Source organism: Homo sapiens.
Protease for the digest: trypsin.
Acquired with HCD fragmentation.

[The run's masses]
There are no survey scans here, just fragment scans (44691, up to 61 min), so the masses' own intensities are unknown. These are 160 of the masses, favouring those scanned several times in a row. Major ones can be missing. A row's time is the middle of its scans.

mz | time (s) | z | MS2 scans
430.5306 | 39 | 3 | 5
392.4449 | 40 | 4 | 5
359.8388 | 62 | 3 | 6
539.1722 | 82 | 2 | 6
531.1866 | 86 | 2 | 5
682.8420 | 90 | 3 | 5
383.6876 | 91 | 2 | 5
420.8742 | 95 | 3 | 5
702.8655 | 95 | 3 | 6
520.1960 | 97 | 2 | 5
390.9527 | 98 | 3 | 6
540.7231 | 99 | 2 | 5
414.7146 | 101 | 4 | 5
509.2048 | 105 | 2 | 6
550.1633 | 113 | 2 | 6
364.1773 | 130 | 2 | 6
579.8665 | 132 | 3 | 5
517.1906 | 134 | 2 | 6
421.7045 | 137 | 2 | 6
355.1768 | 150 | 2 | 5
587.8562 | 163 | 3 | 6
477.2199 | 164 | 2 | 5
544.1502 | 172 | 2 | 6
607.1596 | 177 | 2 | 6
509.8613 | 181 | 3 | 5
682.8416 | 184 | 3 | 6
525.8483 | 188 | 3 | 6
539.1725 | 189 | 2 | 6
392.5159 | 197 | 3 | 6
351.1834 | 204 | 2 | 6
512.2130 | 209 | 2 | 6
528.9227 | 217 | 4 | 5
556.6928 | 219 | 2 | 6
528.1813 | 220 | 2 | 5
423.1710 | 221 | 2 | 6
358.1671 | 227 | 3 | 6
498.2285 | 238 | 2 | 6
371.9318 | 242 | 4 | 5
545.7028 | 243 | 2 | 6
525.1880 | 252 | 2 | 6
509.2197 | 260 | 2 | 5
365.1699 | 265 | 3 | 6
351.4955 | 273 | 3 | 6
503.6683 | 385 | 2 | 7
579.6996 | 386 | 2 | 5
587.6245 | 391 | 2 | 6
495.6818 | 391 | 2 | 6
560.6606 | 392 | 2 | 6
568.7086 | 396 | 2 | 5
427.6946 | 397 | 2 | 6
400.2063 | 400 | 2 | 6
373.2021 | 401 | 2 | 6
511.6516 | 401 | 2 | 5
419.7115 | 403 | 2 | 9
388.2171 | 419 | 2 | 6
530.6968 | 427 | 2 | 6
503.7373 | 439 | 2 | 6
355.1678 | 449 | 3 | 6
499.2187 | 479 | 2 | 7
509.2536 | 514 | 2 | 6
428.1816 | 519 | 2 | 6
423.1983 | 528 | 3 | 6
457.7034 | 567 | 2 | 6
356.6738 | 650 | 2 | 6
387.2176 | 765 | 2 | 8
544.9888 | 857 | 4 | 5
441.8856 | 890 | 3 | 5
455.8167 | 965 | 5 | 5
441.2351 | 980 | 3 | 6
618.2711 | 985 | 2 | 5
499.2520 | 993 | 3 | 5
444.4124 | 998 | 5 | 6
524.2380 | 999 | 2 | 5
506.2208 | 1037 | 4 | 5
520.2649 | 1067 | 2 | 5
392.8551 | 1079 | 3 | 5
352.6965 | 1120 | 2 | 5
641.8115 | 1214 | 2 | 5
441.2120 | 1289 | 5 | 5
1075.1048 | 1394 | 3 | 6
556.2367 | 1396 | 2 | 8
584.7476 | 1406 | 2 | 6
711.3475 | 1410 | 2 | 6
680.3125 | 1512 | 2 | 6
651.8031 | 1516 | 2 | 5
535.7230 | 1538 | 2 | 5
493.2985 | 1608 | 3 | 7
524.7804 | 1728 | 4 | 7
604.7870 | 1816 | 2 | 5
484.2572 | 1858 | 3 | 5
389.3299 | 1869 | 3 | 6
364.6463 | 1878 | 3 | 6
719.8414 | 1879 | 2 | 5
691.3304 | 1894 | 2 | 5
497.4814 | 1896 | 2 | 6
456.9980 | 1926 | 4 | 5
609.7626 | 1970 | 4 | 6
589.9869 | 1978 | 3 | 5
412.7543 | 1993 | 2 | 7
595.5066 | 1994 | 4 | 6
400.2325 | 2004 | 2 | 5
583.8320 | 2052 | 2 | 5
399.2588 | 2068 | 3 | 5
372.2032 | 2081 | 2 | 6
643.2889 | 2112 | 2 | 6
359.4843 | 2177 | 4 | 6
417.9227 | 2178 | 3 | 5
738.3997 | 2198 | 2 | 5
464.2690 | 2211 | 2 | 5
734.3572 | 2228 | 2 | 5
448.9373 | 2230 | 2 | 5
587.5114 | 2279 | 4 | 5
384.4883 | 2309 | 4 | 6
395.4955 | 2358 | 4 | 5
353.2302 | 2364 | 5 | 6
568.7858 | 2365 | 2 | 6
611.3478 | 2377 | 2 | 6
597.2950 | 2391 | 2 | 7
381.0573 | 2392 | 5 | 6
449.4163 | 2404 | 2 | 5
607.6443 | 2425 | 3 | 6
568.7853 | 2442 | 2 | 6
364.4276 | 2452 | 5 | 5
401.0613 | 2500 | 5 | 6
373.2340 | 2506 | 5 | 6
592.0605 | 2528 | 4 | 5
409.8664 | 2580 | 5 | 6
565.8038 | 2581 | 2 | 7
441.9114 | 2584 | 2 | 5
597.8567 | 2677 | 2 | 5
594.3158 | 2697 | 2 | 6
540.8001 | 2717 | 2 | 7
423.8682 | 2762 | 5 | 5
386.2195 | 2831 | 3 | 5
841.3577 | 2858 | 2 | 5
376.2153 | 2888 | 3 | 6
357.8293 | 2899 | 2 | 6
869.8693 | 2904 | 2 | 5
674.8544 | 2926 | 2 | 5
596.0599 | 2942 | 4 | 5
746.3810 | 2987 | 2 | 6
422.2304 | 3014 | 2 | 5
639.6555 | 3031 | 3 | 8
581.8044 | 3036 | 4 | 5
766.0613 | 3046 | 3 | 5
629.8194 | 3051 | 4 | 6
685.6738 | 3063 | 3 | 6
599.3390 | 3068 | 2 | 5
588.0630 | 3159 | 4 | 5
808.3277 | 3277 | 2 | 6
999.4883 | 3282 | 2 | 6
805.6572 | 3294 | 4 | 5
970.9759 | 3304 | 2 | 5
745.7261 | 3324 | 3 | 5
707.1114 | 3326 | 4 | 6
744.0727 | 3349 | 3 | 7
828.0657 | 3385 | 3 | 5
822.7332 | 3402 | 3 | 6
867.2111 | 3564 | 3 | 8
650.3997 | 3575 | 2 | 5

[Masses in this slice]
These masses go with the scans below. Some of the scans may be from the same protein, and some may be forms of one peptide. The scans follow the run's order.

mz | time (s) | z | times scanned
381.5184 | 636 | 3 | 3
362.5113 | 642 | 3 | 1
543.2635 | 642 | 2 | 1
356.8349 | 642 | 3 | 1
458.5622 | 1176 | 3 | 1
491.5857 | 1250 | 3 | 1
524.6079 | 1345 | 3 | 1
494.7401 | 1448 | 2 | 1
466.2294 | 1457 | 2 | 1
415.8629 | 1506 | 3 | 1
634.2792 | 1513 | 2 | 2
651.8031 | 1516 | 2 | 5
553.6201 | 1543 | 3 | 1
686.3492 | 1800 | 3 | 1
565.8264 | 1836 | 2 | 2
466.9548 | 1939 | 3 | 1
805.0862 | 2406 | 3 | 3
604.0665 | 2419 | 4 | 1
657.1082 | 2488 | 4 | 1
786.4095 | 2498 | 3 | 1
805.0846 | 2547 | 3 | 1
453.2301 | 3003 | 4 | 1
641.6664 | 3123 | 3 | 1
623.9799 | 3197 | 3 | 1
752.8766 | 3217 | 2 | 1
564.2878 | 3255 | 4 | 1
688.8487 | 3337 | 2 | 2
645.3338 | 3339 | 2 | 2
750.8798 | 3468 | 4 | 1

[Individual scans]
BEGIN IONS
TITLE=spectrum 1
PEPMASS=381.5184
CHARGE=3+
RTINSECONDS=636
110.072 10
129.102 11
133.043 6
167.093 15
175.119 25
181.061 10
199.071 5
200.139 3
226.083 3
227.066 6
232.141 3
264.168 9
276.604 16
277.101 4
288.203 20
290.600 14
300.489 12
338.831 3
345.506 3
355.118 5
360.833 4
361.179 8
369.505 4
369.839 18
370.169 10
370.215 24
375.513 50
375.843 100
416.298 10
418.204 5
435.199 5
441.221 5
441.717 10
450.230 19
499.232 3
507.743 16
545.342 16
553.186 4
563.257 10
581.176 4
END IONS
Identified fragments: 110.072 (H immonium); 133.043 (C(cam) immonium); 175.119 (y1); 200.139 (y3-NH3 2+); 226.083 (b2-H2O); 227.066 (b2-NH3); 264.168 (y4-H2O 2+); 288.203 (y2); 290.600 (b4-H2O 2+); 300.489 (y6 3+); 338.831 (y7 3+); 355.118 (b5-H2O 2+); 370.215 (y5 2+); 375.513 (prec-H2O 3+); 375.843 (prec-NH3 3+); 416.298 (y3); 441.221 (y6-H2O 2+); 441.717 (y6-NH3 2+); 450.230 (y6 2+); 499.232 (y7-NH3 2+); 507.743 (y7 2+); 545.342 (y4); 581.176 (b4-NH3)
Best hit: QDC(cam)H(cam)EKIR (75%); alternatively other (25%)

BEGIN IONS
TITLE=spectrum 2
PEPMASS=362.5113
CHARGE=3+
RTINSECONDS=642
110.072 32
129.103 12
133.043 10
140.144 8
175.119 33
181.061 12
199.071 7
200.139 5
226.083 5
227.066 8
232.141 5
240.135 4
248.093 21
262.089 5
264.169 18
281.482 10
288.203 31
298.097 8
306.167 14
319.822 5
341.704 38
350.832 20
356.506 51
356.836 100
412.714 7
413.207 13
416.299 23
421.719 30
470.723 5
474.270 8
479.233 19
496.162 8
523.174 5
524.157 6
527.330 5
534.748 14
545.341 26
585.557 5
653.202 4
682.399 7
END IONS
Identified fragments: 110.072 (H immonium); 133.043 (C(cam) immonium); 175.119 (y1); 200.139 (y3-NH3 2+); 226.083 (b2-H2O); 227.066 (b2-NH3); 262.089 (b4-H2O 2+); 264.169 (y4-H2O 2+); 281.482 (y6 3+); 288.203 (y2); 298.097 (C(cam)H internal); 319.822 (y7 3+); 341.704 (y5 2+); 356.506 (prec-H2O 3+); 356.836 (prec-NH3 3+); 412.714 (y6-H2O 2+); 413.207 (y6-NH3 2+); 416.299 (y3); 421.719 (y6 2+); 470.723 (y7-NH3 2+); 479.233 (y7 2+); 523.174 (b4-H2O); 524.157 (b4-NH3); 527.330 (y4-H2O); 545.341 (y4); 653.202 (b5-NH3); 682.399 (y5)
Best hit: QDC(cam)HEKIR (99%)

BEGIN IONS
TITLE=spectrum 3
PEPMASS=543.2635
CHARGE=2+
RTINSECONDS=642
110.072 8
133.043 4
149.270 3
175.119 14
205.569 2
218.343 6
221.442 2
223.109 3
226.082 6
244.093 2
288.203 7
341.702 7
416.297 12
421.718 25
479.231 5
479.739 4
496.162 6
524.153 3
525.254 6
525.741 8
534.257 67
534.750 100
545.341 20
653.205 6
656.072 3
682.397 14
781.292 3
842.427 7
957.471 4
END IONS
The same neutral mass as scan 2, at another charge and at about the same time. The peaks in common include scan 2's y1, y2, y3, y4, y5, y5 2+, y6 2+ and y7 2+.
Identified fragments: 110.072 (H immonium); 133.043 (C(cam) immonium); 175.119 (y1); 226.082 (b2-H2O); 244.093 (b2); 288.203 (y2); 341.702 (y5 2+); 416.297 (y3); 421.718 (y6 2+); 479.231 (y7 2+); 524.153 (b4-NH3); 534.257 (prec-H2O 2+); 534.750 (prec-NH3 2+); 545.341 (y4); 653.205 (b5-NH3); 682.397 (y5); 781.292 (b6-NH3); 842.427 (y6)
Best hit: QDC(cam)HEKIR (99%)

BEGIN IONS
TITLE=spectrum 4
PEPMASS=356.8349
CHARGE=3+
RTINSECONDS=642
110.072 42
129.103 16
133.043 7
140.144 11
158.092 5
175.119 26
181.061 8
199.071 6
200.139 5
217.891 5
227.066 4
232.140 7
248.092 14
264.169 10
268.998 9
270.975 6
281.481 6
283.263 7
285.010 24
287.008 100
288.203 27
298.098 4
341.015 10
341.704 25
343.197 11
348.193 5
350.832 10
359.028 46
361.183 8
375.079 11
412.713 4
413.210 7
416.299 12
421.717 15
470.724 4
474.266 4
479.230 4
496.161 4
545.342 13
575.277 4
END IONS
Relative to scan 2, the neutral mass is about 17.03 Da lighter. The peaks in common include that scan's y1, y2, y3, y4, y5 2+, y6 2+, y6 3+ and y7 2+.
Identified fragments: 110.072 (H immonium); 133.043 (C(cam) immonium); 158.092 (y1-NH3); 175.119 (y1); 199.071 (a2); 200.139 (y3-NH3 2+); 227.066 (b2); 264.169 (y4-H2O 2+); 281.481 (y6 3+); 288.203 (y2); 298.098 (C(cam)H internal); 341.704 (y5 2+); 350.832 (prec-H2O 3+); 412.713 (y6-H2O 2+); 413.210 (y6-NH3 2+); 416.299 (y3); 421.717 (y6 2+); 470.724 (y7-NH3 2+); 479.230 (y7 2+); 545.342 (y4)
Best hit: (pyro)-QDC(cam)HEKIR (99%)

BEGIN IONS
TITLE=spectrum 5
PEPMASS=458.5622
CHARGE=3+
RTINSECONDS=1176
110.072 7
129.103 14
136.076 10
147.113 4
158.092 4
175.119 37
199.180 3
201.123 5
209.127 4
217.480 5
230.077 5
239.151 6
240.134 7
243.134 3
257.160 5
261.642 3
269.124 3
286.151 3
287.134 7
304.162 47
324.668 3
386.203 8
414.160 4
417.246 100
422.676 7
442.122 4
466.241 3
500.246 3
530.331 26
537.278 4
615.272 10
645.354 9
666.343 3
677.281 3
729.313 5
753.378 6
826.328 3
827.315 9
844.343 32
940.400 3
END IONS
Identified fragments: 158.092 (y1-NH3); 175.119 (y1); 209.127 (y3 2+); 230.077 (DN internal); 239.151 (b2-H2O); 240.134 (b2-NH3); 243.134 (IE internal); 257.160 (b2); 286.151 (y2-H2O); 287.134 (y2-NH3); 304.162 (y2); 386.203 (b3); 414.160 (b8-NH3 2+); 417.246 (y3); 422.676 (b8 2+); 500.246 (b5); 530.331 (y4); 615.272 (b6); 645.354 (y5); 729.313 (b7); 826.328 (b8-H2O); 827.315 (b8-NH3); 844.343 (b8); 940.400 (b9-NH3)
Best hit: KQEGGDNDLIER (99%)

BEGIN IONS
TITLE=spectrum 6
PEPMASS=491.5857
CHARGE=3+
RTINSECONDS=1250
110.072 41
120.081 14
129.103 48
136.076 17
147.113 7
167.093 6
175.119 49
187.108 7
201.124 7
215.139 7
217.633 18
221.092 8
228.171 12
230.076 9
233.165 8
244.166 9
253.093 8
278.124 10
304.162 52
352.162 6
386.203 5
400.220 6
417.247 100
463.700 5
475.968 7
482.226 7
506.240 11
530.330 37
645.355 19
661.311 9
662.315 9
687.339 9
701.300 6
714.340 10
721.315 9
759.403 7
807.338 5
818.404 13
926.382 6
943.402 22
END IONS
Against scan 5, the neutral mass is about 99.07 Da heavier. The peaks in common include scan 5's y1, y2, y3, y4 and y5. Shifted by that mass: scan 5's b6 to 714.340 (b7 here), b8 to 943.402 (b9 here).
Identified fragments: 175.119 (y1); 228.171 (b2); 230.076 (DN internal); 304.162 (y2); 386.203 (KQE internal); 400.220 (y3-NH3); 417.247 (y3); 463.700 (b9-NH3 2+); 530.330 (y4); 645.355 (y5); 687.339 (y12 2+); 714.340 (b7); 759.403 (y6); 926.382 (b9-NH3); 943.402 (b9)
Best hit: VKQEGGDNDLIER (99%)

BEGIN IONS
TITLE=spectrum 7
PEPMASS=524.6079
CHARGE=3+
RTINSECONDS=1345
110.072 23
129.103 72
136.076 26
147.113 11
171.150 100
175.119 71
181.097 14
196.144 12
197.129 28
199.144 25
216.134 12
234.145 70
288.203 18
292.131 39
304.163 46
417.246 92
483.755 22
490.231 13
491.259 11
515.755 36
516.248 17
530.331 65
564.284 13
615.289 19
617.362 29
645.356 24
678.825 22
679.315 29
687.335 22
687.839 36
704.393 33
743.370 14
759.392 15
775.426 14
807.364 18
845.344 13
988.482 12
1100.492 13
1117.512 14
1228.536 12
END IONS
Relative to scan 6, this peptide measures about 99.07 Da heavier. Recurring here: that scan's y1, y2, y3, y4, y5, y6 and y12 2+.
Identified fragments: 171.150 (a2); 175.119 (y1); 199.144 (b2); 304.163 (y2); 417.246 (y3); 530.331 (y4); 645.356 (y5); 678.825 (y12-NH3 2+); 687.335 (y12 2+); 687.839 (y12 2+ iso1); 759.392 (y6); 988.482 (y9); 1100.492 (y10-NH3); 1117.512 (y10); 1228.536 (y11-NH3)
Best hit: VVKQEGGDNDLIER (99%)

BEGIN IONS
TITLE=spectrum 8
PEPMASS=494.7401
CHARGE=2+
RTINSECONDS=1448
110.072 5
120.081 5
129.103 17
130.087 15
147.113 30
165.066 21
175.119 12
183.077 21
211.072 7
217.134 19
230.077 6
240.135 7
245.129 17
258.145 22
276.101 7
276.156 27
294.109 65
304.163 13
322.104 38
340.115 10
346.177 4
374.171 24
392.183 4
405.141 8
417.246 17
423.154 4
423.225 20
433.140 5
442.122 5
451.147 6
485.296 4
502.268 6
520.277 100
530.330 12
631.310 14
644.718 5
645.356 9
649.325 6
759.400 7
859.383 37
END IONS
Against scan 5, the neutral mass is about 385.20 Da lighter. Recurring here: scan 5's y1, y2, y3, y4 and y5. Shifted by that mass: that scan's b6 to 230.077 (b3 here).
Identified fragments: 175.119 (y1); 230.077 (b3); 304.163 (y2); 417.246 (y3); 442.122 (b5-NH3); 530.330 (y4); 645.356 (y5); 759.400 (y6)
Best hit: GGDNDLIER (90%)

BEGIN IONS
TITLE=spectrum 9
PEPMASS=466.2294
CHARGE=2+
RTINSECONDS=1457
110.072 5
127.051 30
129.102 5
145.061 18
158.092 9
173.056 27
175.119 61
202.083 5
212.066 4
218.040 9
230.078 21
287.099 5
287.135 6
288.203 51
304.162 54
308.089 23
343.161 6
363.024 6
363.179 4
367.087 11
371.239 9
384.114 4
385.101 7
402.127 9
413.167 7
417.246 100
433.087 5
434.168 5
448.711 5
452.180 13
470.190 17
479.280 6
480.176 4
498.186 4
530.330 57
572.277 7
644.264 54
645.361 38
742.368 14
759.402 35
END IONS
Against scan 8, the neutral mass is about 57.02 Da lighter. The peaks in common include that scan's y1, y2, y3, y4, y5 and y6. Shifted by that mass: scan 8's b3 to 173.056 (b2 here).
Identified fragments: 145.061 (a2); 158.092 (y1-NH3); 173.056 (b2); 175.119 (y1); 202.083 (DN-CO internal); 230.078 (DN internal); 287.099 (b3); 287.135 (y2-NH3); 304.162 (y2); 343.161 (NDL internal); 384.114 (b4-H2O); 385.101 (b4-NH3); 402.127 (b4); 417.246 (y3); 498.186 (b5-NH3); 530.330 (y4); 645.361 (y5); 742.368 (y6-NH3); 759.402 (y6)
Best hit: GDNDLIER (99%)

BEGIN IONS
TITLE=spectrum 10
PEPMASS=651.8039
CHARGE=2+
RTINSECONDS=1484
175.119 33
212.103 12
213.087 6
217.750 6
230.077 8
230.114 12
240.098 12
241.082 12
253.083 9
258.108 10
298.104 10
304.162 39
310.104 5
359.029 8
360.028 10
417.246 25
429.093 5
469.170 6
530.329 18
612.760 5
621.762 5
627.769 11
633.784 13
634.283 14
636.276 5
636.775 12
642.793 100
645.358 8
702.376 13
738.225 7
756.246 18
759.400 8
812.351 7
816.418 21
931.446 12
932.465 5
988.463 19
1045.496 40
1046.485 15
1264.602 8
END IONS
Against scan 5, the neutral mass is about 71.07 Da lighter. Recurring here: scan 5's y1, y2, y3 and y4.
Identified fragments: 175.119 (y1); 230.077 (DN internal); 230.114 (a2); 240.098 (b2-H2O); 241.082 (b2-NH3); 258.108 (b2); 298.104 (b3-NH3); 304.162 (y2); 417.246 (y3); 469.170 (b5-H2O); 530.329 (y4); 642.793 (prec-H2O 2+); 702.376 (y5); 756.246 (b7-NH3); 816.418 (y6); 931.446 (y7); 988.463 (y8); 1045.496 (y9)
Best hit: QEGGDND(cam)LIER (65%); alternatively QEGGD(cam)NDLIER (5%); alternatively other (30%)
The doubt is over which residue is modified.

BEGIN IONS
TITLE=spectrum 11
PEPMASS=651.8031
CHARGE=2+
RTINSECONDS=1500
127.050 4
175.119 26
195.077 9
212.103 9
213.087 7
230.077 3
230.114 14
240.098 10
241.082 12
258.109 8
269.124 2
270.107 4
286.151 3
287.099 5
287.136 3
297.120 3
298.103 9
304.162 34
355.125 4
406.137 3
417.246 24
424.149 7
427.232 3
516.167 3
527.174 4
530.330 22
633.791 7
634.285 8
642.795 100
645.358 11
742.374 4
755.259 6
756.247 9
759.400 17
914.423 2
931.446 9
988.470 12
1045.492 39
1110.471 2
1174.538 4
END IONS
Against scan 5, the neutral mass is about 71.07 Da lighter. Recurring here: that scan's y1, y2, y3, y4 and y5.
Identified fragments: 175.119 (y1); 230.077 (GD(cam) internal); 230.114 (a2); 240.098 (b2-H2O); 241.082 (b2-NH3); 258.109 (b2); 286.151 (y2-H2O); 287.099 (D(cam)N internal); 287.136 (a3); 297.120 (b3-H2O); 298.103 (b3-NH3); 304.162 (y2); 355.125 (b4-NH3); 417.246 (y3); 527.174 (b5-NH3); 530.330 (y4); 642.795 (prec-H2O 2+); 645.358 (y5); 742.374 (y6-NH3); 755.259 (b7-H2O); 756.247 (b7-NH3); 759.400 (y6); 914.423 (y7-NH3); 931.446 (y7); 988.470 (y8); 1045.492 (y9); 1110.471 (b10-H2O); 1174.538 (y10)
Best hit: QEGGD(cam)NDLIER (75%); alternatively other (25%)

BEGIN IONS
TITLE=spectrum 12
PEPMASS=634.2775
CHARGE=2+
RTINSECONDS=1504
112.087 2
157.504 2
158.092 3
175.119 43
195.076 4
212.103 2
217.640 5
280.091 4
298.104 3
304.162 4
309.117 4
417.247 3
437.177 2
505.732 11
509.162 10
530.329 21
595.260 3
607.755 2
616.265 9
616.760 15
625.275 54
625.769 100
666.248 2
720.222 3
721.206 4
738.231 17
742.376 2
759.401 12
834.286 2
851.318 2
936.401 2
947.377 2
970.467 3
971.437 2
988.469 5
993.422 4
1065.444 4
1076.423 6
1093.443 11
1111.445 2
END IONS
Against scan 5, the neutral mass is about 106.12 Da lighter. The peaks in common include that scan's y1, y2, y3 and y4. Moved by the same mass: that scan's b8 to 738.231 (b7 here).
Identified fragments: 112.087 (R-NH3 immonium); 158.092 (y1-NH3); 175.119 (y1); 280.091 (b2); 304.162 (y2); 309.117 (a3); 417.247 (y3); 509.162 (b5); 530.329 (y4); 625.275 (prec-H2O 2+); 625.769 (prec-NH3 2+); 720.222 (b7-H2O); 721.206 (b7-NH3); 738.231 (b7); 742.376 (y6-NH3); 759.401 (y6); 834.286 (b8-NH3); 851.318 (b8); 947.377 (b9-NH3); 970.467 (y9-H2O); 971.437 (y9-NH3); 988.469 (y9); 1065.444 (a10); 1076.423 (b10-NH3); 1093.443 (b10)
Best hit: QEGGDNDLIER + a sodium ion in place of a proton (+21.982 Da) (site open) (90%)

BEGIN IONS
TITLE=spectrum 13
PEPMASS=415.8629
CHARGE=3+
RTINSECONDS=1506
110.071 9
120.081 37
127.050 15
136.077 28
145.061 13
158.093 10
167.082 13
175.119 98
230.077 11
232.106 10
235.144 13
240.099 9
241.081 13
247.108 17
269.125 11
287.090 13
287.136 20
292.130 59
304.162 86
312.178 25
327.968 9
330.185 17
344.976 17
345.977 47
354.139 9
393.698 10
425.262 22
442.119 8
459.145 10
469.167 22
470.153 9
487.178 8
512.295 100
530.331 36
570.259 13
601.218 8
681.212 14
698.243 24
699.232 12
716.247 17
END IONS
Relative to scan 12, the neutral mass is about 21.97 Da lighter. Shared peaks include that scan's y1, y2 and y4. Shifted by that mass: that scan's b5 to 487.178, b7 to 716.247.
Identified fragments: 158.093 (y1-NH3); 175.119 (y1); 230.077 (DN internal); 240.099 (b2-H2O); 241.081 (b2-NH3); 287.136 (a3); 304.162 (y2); 354.139 (b4-H2O); 469.167 (b5-H2O); 470.153 (b5-NH3); 487.178 (b5); 530.331 (y4); 601.218 (b6); 698.243 (b7-H2O); 716.247 (b7)
Best hit: QEGGDNDLIER (99%)

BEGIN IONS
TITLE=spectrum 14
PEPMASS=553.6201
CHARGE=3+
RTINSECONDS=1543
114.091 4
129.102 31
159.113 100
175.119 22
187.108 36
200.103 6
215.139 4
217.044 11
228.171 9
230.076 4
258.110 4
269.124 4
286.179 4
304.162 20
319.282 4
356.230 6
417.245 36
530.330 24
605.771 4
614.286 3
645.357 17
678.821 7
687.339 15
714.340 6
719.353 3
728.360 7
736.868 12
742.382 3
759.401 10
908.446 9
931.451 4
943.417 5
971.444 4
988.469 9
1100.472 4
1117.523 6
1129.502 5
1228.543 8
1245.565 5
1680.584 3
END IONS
Relative to scan 7, the neutral mass is about 87.04 Da heavier. The peaks in common include that scan's y2, y3, y4, y5, y6, y9, y10 and y12 2+. Moved by the same mass: scan 7's b2 to 286.179 (b3 here).
Identified fragments: 159.113 (a2); 175.119 (y1); 187.108 (b2); 228.171 (VK internal); 230.076 (DN internal); 258.110 (QE internal); 286.179 (b3); 304.162 (y2); 356.230 (VKQ internal); 417.245 (y3); 530.330 (y4); 614.286 (y11-H2O 2+); 645.357 (y5); 678.821 (y12-NH3 2+); 687.339 (y12 2+); 728.360 (y13-NH3 2+); 736.868 (y13 2+); 742.382 (y6-NH3); 759.401 (y6); 931.451 (y8); 971.444 (y9-NH3); 988.469 (y9); 1117.523 (y10); 1129.502 (b11); 1228.543 (y11-NH3); 1245.565 (y11)
Best hit: SVVKQEGGDNDLIER (99%)

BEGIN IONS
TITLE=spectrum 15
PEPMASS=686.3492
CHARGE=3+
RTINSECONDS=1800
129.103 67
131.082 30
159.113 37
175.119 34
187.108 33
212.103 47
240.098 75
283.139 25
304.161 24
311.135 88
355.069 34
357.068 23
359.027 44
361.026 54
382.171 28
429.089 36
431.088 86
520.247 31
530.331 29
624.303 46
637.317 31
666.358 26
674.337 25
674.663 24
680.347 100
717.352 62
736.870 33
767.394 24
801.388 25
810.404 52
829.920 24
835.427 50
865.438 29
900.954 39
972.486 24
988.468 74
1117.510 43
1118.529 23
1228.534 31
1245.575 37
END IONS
Relative to scan 14, this peptide measures about 398.19 Da heavier. Shared peaks include that scan's y1, y2, y4, y9, y10, y11 and y13 2+.
Identified fragments: 159.113 (SV-CO internal); 175.119 (y1); 187.108 (SV internal); 240.098 (b2-NH3); 304.161 (y2); 311.135 (b3-NH3); 382.171 (b4-NH3); 530.331 (y4); 666.358 (b7-H2O); 680.347 (prec-H2O 3+); 736.870 (y13 2+); 829.920 (y15 2+); 865.438 (y16 2+); 900.954 (y17 2+); 988.468 (y9); 1117.510 (y10); 1228.534 (y11-NH3); 1245.575 (y11)
Best hit: QQAASVVKQEGGDNDLIER (99%)

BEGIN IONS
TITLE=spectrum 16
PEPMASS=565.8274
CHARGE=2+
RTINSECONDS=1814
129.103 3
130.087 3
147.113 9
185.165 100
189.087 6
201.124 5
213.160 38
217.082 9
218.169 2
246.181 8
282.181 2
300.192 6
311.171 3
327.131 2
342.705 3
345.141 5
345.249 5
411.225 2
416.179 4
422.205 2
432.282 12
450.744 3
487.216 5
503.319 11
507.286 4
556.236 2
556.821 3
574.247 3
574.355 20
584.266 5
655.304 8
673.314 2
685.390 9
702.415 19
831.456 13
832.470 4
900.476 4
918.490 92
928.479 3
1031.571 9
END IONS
Identified fragments: 129.103 (y1-H2O); 130.087 (y1-NH3); 147.113 (y1); 185.165 (a2); 189.087 (SQ(deam)-CO internal); 201.124 (LS internal); 213.160 (b2); 217.082 (SQ(deam) internal); 246.181 (y2); 282.181 (b3-H2O); 300.192 (b3); 327.131 (SQ(deam)Q-H2O internal); 342.705 (y7-H2O 2+); 345.141 (SQ(deam)Q internal); 345.249 (y3); 411.225 (b4-H2O); 416.179 (SQ(deam)QA internal); 432.282 (y4); 450.744 (y9-H2O 2+); 503.319 (y5); 507.286 (y10-H2O 2+); 556.821 (prec-H2O 2+); 574.355 (y6); 685.390 (y7-NH3); 702.415 (y7); 831.456 (y8); 900.476 (y9-H2O); 918.490 (y9); 1031.571 (y10)
Best hit: VLSQ(deam)QAASVVK (99%)

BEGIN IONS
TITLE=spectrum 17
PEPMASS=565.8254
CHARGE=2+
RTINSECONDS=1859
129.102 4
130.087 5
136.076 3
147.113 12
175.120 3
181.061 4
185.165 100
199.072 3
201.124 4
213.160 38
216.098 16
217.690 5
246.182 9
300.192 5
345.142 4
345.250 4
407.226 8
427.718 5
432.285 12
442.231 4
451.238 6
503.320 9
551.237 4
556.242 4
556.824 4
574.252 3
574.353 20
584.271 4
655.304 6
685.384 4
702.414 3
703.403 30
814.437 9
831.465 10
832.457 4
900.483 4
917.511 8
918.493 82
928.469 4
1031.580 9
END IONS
Same precursor as scan 16. A modification may sit on another residue here, which would move the fragments between the two sites. The peaks in common include that scan's y2, y3, y4, y5, y6, y8, y9 and y10.
Identified fragments: 129.102 (y1-H2O); 130.087 (y1-NH3); 147.113 (y1); 185.165 (a2); 201.124 (LS internal); 213.160 (b2); 216.098 (SQ internal); 246.182 (y2); 300.192 (b3); 345.142 (SQQ(deam) internal); 345.250 (y3); 407.226 (y8-H2O 2+); 432.285 (y4); 451.238 (y9-NH3 2+); 503.320 (y5); 556.824 (prec-H2O 2+); 574.353 (y6); 685.384 (y7-H2O); 703.403 (y7); 814.437 (y8-NH3); 831.465 (y8); 900.483 (y9-H2O); 918.493 (y9); 1031.580 (y10)
Best hit: VLSQQ(deam)AASVVK (95%)

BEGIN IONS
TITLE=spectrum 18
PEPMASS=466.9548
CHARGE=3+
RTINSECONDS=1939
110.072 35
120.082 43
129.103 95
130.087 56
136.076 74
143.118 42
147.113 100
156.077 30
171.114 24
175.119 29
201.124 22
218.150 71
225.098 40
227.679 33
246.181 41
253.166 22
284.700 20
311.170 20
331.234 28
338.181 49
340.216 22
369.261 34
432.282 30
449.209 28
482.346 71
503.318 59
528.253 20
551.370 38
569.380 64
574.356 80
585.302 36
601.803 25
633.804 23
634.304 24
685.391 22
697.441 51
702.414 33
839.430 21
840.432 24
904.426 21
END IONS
Against scan 16, the neutral mass is about 268.20 Da heavier. The peaks in common include that scan's y1, y2, y4, y5, y6 and y7.
Identified fragments: 129.103 (y1-H2O); 130.087 (y1-NH3); 147.113 (y1); 201.124 (LS internal); 246.181 (y2); 253.166 (b2-NH3); 340.216 (b6-H2O 2+); 369.261 (b3); 432.282 (y4); 482.346 (b4); 503.318 (y5); 551.370 (b5-H2O); 569.380 (b5); 574.356 (y6); 685.391 (y7-NH3); 697.441 (b6); 702.414 (y7)
Best hit: IRVLSQQAASVVK (99%)

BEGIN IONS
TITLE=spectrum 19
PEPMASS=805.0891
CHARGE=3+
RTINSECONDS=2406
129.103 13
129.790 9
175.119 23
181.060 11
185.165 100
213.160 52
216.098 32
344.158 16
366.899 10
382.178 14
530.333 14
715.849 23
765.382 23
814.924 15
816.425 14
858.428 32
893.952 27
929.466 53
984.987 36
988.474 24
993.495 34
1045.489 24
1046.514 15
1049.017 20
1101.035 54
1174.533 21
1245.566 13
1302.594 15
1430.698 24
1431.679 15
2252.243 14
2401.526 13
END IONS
Identified fragments: 175.119 (y1); 185.165 (a2); 213.160 (b2); 216.098 (SQ internal); 344.158 (SQQ internal); 530.333 (y4); 715.849 (y12 2+); 765.382 (y13 2+); 814.924 (y14 2+); 816.425 (y6); 858.428 (y15 2+); 893.952 (y16 2+); 929.466 (y17 2+); 984.987 (y18-NH3 2+); 988.474 (y8); 993.495 (y18 2+); 1045.489 (y9); 1049.017 (y19-NH3 2+); 1101.035 (y20 2+); 1174.533 (y10); 1302.594 (y11); 1430.698 (y12)
Best hit: VLSQQAASVVKQEGGDND(cam)LIER (65%); alternatively VLSQQAASVVKQEGGDNDLIE(cam)R (5%); alternatively other (30%)
The doubt is over which residue is modified.

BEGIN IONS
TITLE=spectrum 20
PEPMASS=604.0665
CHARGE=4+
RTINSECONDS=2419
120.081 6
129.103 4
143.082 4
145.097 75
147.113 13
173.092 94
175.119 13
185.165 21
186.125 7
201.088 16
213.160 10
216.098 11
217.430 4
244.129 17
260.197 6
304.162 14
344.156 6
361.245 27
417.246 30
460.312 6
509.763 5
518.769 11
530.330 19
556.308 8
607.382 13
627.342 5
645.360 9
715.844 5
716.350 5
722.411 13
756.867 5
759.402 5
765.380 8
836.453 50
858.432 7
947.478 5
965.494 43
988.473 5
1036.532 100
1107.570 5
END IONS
Identified fragments: 175.119 (y1); 185.165 (a2); 213.160 (b2); 304.162 (y2); 344.156 (SQQ internal); 417.246 (y3); 530.330 (y4); 556.308 (b5); 627.342 (b6); 645.360 (y5); 715.844 (y12 2+); 716.350 (y12 2+ iso1); 756.867 (y13-NH3 2+); 759.402 (y6); 765.380 (y13 2+); 858.432 (y15 2+); 988.473 (y9)
Best hit: VLSQQAASVVK(cam)QEGGDNDLIER (30%); alternatively VLSQQAASVVKQE(cam)GGDNDLIER (25%); alternatively VLSQQAASVVKQEGGD(cam)NDLIER (15%); alternatively other (30%)
The doubt is over which residue is modified.

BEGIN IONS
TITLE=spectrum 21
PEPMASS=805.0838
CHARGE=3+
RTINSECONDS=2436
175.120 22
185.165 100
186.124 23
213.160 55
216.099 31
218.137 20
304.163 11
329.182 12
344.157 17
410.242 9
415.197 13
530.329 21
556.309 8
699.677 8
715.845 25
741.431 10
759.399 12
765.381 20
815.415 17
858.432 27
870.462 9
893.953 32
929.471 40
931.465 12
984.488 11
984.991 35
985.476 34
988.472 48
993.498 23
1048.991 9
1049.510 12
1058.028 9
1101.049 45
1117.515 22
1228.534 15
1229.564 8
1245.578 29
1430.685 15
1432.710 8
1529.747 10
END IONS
Against scan 15, the neutral mass is about 356.20 Da heavier. Shared peaks include that scan's y1, y2, y4, y9, y10 and y11.
Identified fragments: 175.120 (y1); 185.165 (a2); 213.160 (b2); 216.099 (SQ internal); 304.163 (y2); 329.182 (LSQ internal); 344.157 (SQQ internal); 410.242 (b4-H2O); 415.197 (SQQA internal); 530.329 (y4); 556.309 (b5); 715.845 (y12 2+); 759.399 (y6); 765.381 (y13 2+); 858.432 (y15 2+); 893.953 (y16 2+); 929.471 (y17 2+); 984.488 (y18-H2O 2+); 984.991 (y18-NH3 2+); 988.472 (y9); 993.498 (y18 2+); 1101.049 (y20 2+); 1117.515 (y10); 1228.534 (y11-NH3); 1245.578 (y11); 1430.685 (y12); 1529.747 (y13)
Best hit: VLSQQAASVVK(cam)QEGGDNDLIER (90%)

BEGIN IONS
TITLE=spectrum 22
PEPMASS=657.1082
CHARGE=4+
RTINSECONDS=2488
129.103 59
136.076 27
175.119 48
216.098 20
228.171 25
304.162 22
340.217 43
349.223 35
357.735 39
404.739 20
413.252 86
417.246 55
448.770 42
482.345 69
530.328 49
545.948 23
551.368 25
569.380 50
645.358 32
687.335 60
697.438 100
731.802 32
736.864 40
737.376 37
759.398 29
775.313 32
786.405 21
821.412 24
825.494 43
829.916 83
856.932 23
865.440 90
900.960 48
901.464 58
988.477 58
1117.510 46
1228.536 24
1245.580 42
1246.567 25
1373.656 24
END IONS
Compared with scan 21, this peptide measures about 212.17 Da heavier. Shared peaks include scan 21's y1, y2, y4, y6, y9, y10 and y11.
Identified fragments: 175.119 (y1); 216.098 (SQ internal); 228.171 (VK internal); 304.162 (y2); 340.217 (b6-H2O 2+); 349.223 (b6 2+); 404.739 (b7-NH3 2+); 413.252 (b7 2+); 417.246 (y3); 448.770 (b8 2+); 482.345 (b4); 530.328 (y4); 551.368 (b5-H2O); 569.380 (b5); 645.358 (y5); 687.335 (y12 2+); 697.438 (b6); 736.864 (y13 2+); 759.398 (y6); 786.405 (y14 2+); 821.412 (y15-NH3 2+); 825.494 (b7); 829.916 (y15 2+); 856.932 (y16-NH3 2+); 865.440 (y16 2+); 900.960 (y17 2+); 901.464 (y17 2+ iso1); 988.477 (y9); 1117.510 (y10); 1228.536 (y11-NH3); 1245.580 (y11); 1373.656 (y12)
Best hit: IRVLSQQAASVVKQEGGDNDLIER (99%)

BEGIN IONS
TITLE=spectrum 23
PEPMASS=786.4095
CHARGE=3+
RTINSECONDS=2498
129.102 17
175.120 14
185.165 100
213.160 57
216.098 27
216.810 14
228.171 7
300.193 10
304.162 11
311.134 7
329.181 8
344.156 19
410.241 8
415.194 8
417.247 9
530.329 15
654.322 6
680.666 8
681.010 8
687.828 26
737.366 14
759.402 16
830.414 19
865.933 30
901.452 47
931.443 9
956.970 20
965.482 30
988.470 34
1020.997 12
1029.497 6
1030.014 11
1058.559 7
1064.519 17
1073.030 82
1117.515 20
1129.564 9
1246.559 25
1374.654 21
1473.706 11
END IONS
Compared with scan 21, the neutral mass is about 56.02 Da lighter. Recurring here: that scan's b2, y1, y2, y4, y6, y9 and y10. Moved by the same mass, divided by the ion's charge: scan 21's y12 to 1374.654, y12 2+ to 687.828, y13 2+ to 737.366, y15 2+ to 830.414, y16 2+ to 865.933.
Identified fragments: 175.120 (y1); 185.165 (a2); 213.160 (b2); 216.098 (SQ internal); 228.171 (VK internal); 300.193 (b3); 304.162 (y2); 329.181 (LSQ internal); 344.156 (SQQ internal); 410.241 (b4-H2O); 415.194 (SQQA internal); 417.247 (y3); 530.329 (y4); 687.828 (y12 2+); 737.366 (y13 2+); 759.402 (y6); 830.414 (y15 2+); 865.933 (y16 2+); 901.452 (y17 2+); 931.443 (y8); 956.970 (y18-NH3 2+); 965.482 (y18 2+); 988.470 (y9); 1020.997 (y19-NH3 2+); 1064.519 (y20-NH3 2+); 1073.030 (y20 2+); 1117.515 (y10); 1129.564 (y21 2+); 1246.559 (y11); 1374.654 (y12)
Best hit: VLSQQAASVVKQ(deam)EGGDNDLIER (99%)

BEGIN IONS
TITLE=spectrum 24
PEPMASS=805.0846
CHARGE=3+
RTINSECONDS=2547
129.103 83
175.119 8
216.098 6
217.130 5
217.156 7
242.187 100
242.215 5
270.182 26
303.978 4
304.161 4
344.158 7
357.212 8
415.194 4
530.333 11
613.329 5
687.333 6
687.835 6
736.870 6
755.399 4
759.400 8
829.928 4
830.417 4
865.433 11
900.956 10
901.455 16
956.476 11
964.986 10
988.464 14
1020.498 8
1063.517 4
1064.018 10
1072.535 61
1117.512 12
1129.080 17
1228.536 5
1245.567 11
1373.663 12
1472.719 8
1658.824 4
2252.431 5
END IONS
The same precursor as scan 21, but 2 min later. A modification may sit on another residue here, which would move the fragments between the two sites. The peaks in common include that scan's y1, y2, y4, y6, y9, y10 and y11.
Identified fragments: 129.103 (a1); 175.119 (y1); 216.098 (SQ internal); 242.187 (a2); 270.182 (b2); 304.161 (y2); 344.158 (SQQ internal); 357.212 (b3); 415.194 (SQQA internal); 530.333 (y4); 613.329 (b5); 687.333 (y12 2+); 687.835 (y12 2+ iso1); 736.870 (y13 2+); 755.399 (b7); 759.400 (y6); 829.928 (y15 2+); 865.433 (y16 2+); 900.956 (y17 2+); 901.455 (y17 2+ iso1); 956.476 (y18-NH3 2+); 964.986 (y18 2+); 988.464 (y9); 1020.498 (y19-NH3 2+); 1063.517 (y20-H2O 2+); 1064.018 (y20-NH3 2+); 1072.535 (y20 2+); 1117.512 (y10); 1129.080 (y21 2+); 1228.536 (y11-NH3); 1245.567 (y11); 1373.663 (y12); 1472.719 (y13); 1658.824 (y15)
Best hit: (cam)-VLSQQAASVVKQEGGDNDLIER (80%); alternatively other (20%)

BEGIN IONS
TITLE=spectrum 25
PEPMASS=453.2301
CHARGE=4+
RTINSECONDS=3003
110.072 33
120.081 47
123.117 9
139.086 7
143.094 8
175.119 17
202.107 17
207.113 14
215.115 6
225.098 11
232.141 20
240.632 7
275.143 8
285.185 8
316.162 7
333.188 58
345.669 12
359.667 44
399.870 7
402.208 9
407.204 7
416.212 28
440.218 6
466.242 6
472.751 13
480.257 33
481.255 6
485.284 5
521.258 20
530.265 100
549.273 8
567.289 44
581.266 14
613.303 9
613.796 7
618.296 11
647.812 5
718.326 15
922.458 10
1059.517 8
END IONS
Identified fragments: 110.072 (H immonium); 120.081 (F immonium); 175.119 (y1); 215.115 (y2-NH3); 225.098 (b2); 232.141 (y2); 240.632 (y4 2+); 275.143 (y5-H2O 2+); 316.162 (y3-NH3); 333.188 (y3); 359.667 (b6 2+); 407.204 (b7-H2O 2+); 416.212 (b7 2+); 466.242 (b4); 472.751 (b8 2+); 480.257 (y4); 521.258 (b9-H2O 2+); 530.265 (b9 2+); 549.273 (y5-H2O); 567.289 (y5); 581.266 (b5); 613.303 (b11-H2O 2+); 613.796 (b11-NH3 2+); 718.326 (b6); 1059.517 (b9)
Best hit: HSQLDHLLDPSSFTGR (99%)

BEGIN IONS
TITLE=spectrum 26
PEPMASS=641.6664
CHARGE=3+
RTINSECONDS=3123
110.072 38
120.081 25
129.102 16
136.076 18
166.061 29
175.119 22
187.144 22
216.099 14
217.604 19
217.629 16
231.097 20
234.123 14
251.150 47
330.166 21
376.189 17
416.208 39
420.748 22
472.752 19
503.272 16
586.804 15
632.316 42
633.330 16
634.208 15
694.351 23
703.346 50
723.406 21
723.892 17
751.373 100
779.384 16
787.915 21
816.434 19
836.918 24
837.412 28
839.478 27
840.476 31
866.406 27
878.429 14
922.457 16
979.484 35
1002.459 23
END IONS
Relative to scan 25, the neutral mass is about 113.09 Da heavier. The peaks in common include scan 25's y1. Shifted by that mass, divided by the ion's charge: scan 25's b5 to 694.351 (b6 here), b6 2+ to 416.208 (b7 2+ here), b7 2+ to 472.752 (b8 2+ here), b9 2+ to 586.804 (b10 2+ here).
Identified fragments: 110.072 (H immonium); 120.081 (F immonium); 175.119 (y1); 216.099 (SQ internal); 251.150 (b2); 376.189 (y7 2+); 416.208 (b7 2+); 472.752 (b8 2+); 586.804 (b10 2+); 694.351 (b6); 751.373 (y7); 836.918 (y15 2+); 837.412 (b15-H2O 2+); 866.406 (y8); 979.484 (y9)
Best hit: IHSQLDHLLDPSSFTGR (90%)

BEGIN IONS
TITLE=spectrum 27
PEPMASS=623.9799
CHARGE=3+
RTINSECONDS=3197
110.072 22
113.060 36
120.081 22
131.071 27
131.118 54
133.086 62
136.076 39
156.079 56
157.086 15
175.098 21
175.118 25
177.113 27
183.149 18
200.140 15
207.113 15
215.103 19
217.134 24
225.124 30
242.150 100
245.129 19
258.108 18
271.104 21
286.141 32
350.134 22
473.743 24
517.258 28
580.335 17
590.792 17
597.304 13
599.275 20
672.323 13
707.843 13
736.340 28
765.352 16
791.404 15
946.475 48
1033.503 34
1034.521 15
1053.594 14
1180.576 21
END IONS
Identified fragments: 110.072 (H immonium); 120.081 (F immonium); 136.076 (Y immonium); 156.079 (y1); 215.103 (VD internal); 225.124 (b2-NH3); 242.150 (b2); 271.104 (y2); 286.141 (VDA internal); 350.134 (DAY internal); 473.743 (y8 2+); 517.258 (y9 2+); 590.792 (y10 2+); 599.275 (y5); 672.323 (y11 2+); 707.843 (y12 2+); 736.340 (y6); 765.352 (y13 2+); 791.404 (b14-H2O 2+); 946.475 (y8); 1033.503 (y9); 1180.576 (y10)
Best hit: IQVDAYFSPIHSQLDH (99%)

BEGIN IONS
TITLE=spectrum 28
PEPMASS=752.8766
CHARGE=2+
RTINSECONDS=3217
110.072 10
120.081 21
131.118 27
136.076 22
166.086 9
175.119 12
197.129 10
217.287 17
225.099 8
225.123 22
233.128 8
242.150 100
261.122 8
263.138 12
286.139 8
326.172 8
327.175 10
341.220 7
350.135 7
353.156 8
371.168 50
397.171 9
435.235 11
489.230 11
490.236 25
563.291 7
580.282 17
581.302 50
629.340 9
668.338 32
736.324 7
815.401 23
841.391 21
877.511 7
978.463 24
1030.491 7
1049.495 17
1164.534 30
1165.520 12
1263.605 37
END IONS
Compared with scan 27, this peptide measures about 365.18 Da lighter. Shared peaks include scan 27's b2. Shifted by that mass: that scan's y6 to 371.168 (y3 here), y8 to 581.302 (y5 here), y9 to 668.338 (y6 here), y10 to 815.401 (y7 here).
Identified fragments: 110.072 (H immonium); 120.081 (F immonium); 136.076 (Y immonium); 225.099 (HS internal); 225.123 (b2-NH3); 242.150 (b2); 286.139 (VDA internal); 341.220 (b3); 350.135 (DAY internal); 353.156 (y3-H2O); 371.168 (y3); 435.235 (SPIH internal); 563.291 (y5-H2O); 581.302 (y5); 668.338 (y6); 815.401 (y7); 978.463 (y8); 1049.495 (y9); 1164.534 (y10); 1263.605 (y11)
Best hit: IQVDAYFSPIHSQ (99%)

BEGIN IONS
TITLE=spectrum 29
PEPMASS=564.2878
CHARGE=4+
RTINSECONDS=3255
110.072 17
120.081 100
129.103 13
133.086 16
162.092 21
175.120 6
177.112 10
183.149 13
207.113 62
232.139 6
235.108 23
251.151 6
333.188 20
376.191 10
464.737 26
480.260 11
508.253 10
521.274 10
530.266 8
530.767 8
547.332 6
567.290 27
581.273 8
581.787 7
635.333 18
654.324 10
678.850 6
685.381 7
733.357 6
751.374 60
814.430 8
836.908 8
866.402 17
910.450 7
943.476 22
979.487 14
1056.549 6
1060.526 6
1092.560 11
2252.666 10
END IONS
Against scan 26, this peptide measures about 331.14 Da heavier. Shared peaks include scan 26's y1, y7, y7 2+, y8 and y9. Moved by the same mass, divided by the ion's charge: that scan's b7 2+ to 581.787 (b10 2+ here).
Identified fragments: 110.072 (H immonium); 120.081 (F immonium); 175.120 (y1); 207.113 (a2); 232.139 (y2); 235.108 (b2); 251.151 (IH internal); 333.188 (y3); 376.191 (y7 2+); 480.260 (y4); 567.290 (y5); 581.787 (b10 2+); 654.324 (y6); 751.374 (y7); 866.402 (y8); 979.487 (y9)
Best hit: FSPIHSQLDHLLDPSSFTGR (99%)

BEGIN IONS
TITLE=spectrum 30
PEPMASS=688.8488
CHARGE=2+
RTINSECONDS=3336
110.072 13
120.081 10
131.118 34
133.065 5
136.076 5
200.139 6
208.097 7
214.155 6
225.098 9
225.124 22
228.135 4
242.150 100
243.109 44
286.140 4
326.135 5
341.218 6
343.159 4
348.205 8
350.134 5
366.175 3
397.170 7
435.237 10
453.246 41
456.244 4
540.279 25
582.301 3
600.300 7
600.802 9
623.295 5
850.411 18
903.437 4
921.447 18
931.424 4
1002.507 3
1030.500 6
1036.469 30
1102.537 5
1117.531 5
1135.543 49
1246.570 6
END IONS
Against scan 28, the neutral mass is about 128.06 Da lighter. Recurring here: scan 28's b2 and b3. Moved by the same mass: scan 28's y3 to 243.109 (y2 here), y5 to 453.246 (y4 here), y6 to 540.279 (y5 here), y8 to 850.411 (y7 here), y9 to 921.447 (y8 here).
Identified fragments: 110.072 (H immonium); 120.081 (F immonium); 136.076 (Y immonium); 200.139 (QV-CO internal); 214.155 (a2); 225.098 (y2-H2O); 225.124 (b2-NH3); 228.135 (QV internal); 242.150 (b2); 243.109 (y2); 286.140 (VDA internal); 341.218 (b3); 343.159 (QVD internal); 348.205 (PIH internal); 350.134 (DAY internal); 435.237 (y4-H2O); 453.246 (y4); 456.244 (b4); 540.279 (y5); 623.295 (y11-H2O 2+); 850.411 (y7); 903.437 (y8-H2O); 921.447 (y8); 1036.469 (y9); 1117.531 (y10-H2O); 1135.543 (y10); 1246.570 (y11-NH3)
Best hit: IQVDAYFSPIHS (99%)

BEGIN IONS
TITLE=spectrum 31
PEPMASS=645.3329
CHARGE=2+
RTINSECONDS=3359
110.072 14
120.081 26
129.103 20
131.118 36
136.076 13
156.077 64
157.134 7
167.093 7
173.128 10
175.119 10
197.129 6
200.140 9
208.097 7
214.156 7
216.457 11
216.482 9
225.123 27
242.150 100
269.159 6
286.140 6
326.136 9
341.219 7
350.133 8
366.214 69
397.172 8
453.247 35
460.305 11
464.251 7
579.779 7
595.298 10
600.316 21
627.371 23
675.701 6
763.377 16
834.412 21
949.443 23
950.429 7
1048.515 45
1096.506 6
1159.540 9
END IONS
Compared with scan 30, the neutral mass is about 87.03 Da lighter. The peaks in common include scan 30's b2 and b3. Moved by the same mass: scan 30's y2 to 156.077 (y1 here), y4 to 366.214 (y3 here), y5 to 453.247 (y4 here), y7 to 763.377 (y6 here), y8 to 834.412 (y7 here).
Identified fragments: 110.072 (H immonium); 120.081 (F immonium); 136.076 (Y immonium); 156.077 (y1); 214.156 (a2); 225.123 (b2-NH3); 242.150 (b2); 269.159 (y2); 286.140 (VDA internal); 341.219 (b3); 350.133 (DAY internal); 366.214 (y3); 453.247 (y4); 579.779 (y10-H2O 2+); 600.316 (y5); 763.377 (y6); 834.412 (y7); 949.443 (y8); 1048.515 (y9); 1159.540 (y10-NH3)
Best hit: IQVDAYFSPIH (99%)

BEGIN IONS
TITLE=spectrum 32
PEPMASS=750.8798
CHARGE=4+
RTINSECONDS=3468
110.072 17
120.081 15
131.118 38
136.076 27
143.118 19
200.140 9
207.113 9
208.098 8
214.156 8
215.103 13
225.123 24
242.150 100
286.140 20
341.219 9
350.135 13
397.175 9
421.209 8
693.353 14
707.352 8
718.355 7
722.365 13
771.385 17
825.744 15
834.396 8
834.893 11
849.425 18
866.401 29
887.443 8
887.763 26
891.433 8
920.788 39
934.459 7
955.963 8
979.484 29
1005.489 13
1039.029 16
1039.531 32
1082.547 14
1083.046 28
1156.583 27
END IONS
Identified fragments: 110.072 (H immonium); 120.081 (F immonium); 136.076 (Y immonium); 214.156 (a2); 215.103 (VD internal); 225.123 (b2-NH3); 242.150 (b2); 286.140 (VDA internal); 341.219 (b3); 350.135 (DAY internal); 849.425 (b15-NH3 2+); 866.401 (y8); 979.484 (y9); 1039.029 (y18 2+); 1039.531 (y18 2+ iso1); 1082.547 (y19 2+); 1083.046 (y19 2+ iso1)
Best hit: IQVDAYFSPIHSQLDH(cam)LLDPSSFTGR (15%); alternatively IQVDAYFSPIH(cam)SQLDHLLDPSSFTGR (15%); alternatively IQVDAYFSPIHSQLD(cam)HLLDPSSFTGR (5%); alternatively other (65%)
The doubt is over which residue is modified.

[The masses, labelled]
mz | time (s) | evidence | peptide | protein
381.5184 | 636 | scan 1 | QDC(cam)H(cam)EKIR (uncertain) | ADSL, if the peptide is right
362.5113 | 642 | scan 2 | QDC(cam)HEKIR | ADSL
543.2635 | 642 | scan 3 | QDC(cam)HEKIR | ADSL
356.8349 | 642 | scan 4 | (pyro)-QDC(cam)HEKIR | ADSL
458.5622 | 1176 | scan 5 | KQEGGDNDLIER | ADSL
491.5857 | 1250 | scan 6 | VKQEGGDNDLIER | ADSL
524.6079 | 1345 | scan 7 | VVKQEGGDNDLIER | ADSL
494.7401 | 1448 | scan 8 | GGDNDLIER | ADSL
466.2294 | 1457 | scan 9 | GDNDLIER | ADSL
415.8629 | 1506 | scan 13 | QEGGDNDLIER | ADSL
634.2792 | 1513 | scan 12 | QEGGDNDLIER + a sodium ion in place of a proton (+21.982 Da) (site open) | ADSL
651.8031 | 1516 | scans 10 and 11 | QEGGD(cam)NDLIER (uncertain) | ADSL, if the peptide is right
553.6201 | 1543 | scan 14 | SVVKQEGGDNDLIER | ADSL
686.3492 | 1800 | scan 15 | QQAASVVKQEGGDNDLIER | ADSL
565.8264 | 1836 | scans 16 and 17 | VLSQ(deam)QAASVVK | ADSL
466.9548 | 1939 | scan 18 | IRVLSQQAASVVK | ADSL
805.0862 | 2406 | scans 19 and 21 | VLSQQAASVVK(cam)QEGGDNDLIER | ADSL
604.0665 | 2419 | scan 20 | VLSQQAASVVK(cam)QEGGDNDLIER (only a guess) | ADSL, if the peptide is right
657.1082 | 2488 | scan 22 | IRVLSQQAASVVKQEGGDNDLIER | ADSL
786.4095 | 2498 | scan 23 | VLSQQAASVVKQ(deam)EGGDNDLIER | ADSL
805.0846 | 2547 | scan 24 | (cam)-VLSQQAASVVKQEGGDNDLIER (uncertain) | ADSL, if the peptide is right
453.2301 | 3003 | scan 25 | HSQLDHLLDPSSFTGR | ADSL
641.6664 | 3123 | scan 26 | IHSQLDHLLDPSSFTGR | ADSL
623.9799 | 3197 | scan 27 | IQVDAYFSPIHSQLDH | ADSL
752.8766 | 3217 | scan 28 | IQVDAYFSPIHSQ | ADSL
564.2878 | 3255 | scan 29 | FSPIHSQLDHLLDPSSFTGR | ADSL
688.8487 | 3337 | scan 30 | IQVDAYFSPIHS | ADSL
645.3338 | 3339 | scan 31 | IQVDAYFSPIH | ADSL
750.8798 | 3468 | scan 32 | IQVDAYFSPIHSQLDH(cam)LLDPSSFTGR (only a guess) | ADSL, if the peptide is right

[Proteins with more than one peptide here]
- Scans 2, 3, 4, 5, 6, 7, 8, 9, 12, 13, 14, 15, 16, 17, 18, 21, 22, 23, 25, 26, 27, 28, 29, 30 and 31: 20 peptides of Adenylosuccinate lyase (ADSL, P30566). These scans cover residues 397-452 of its 484 residues. Scans 1, 10, 11, 19, 20, 24 and 32 may belong here too.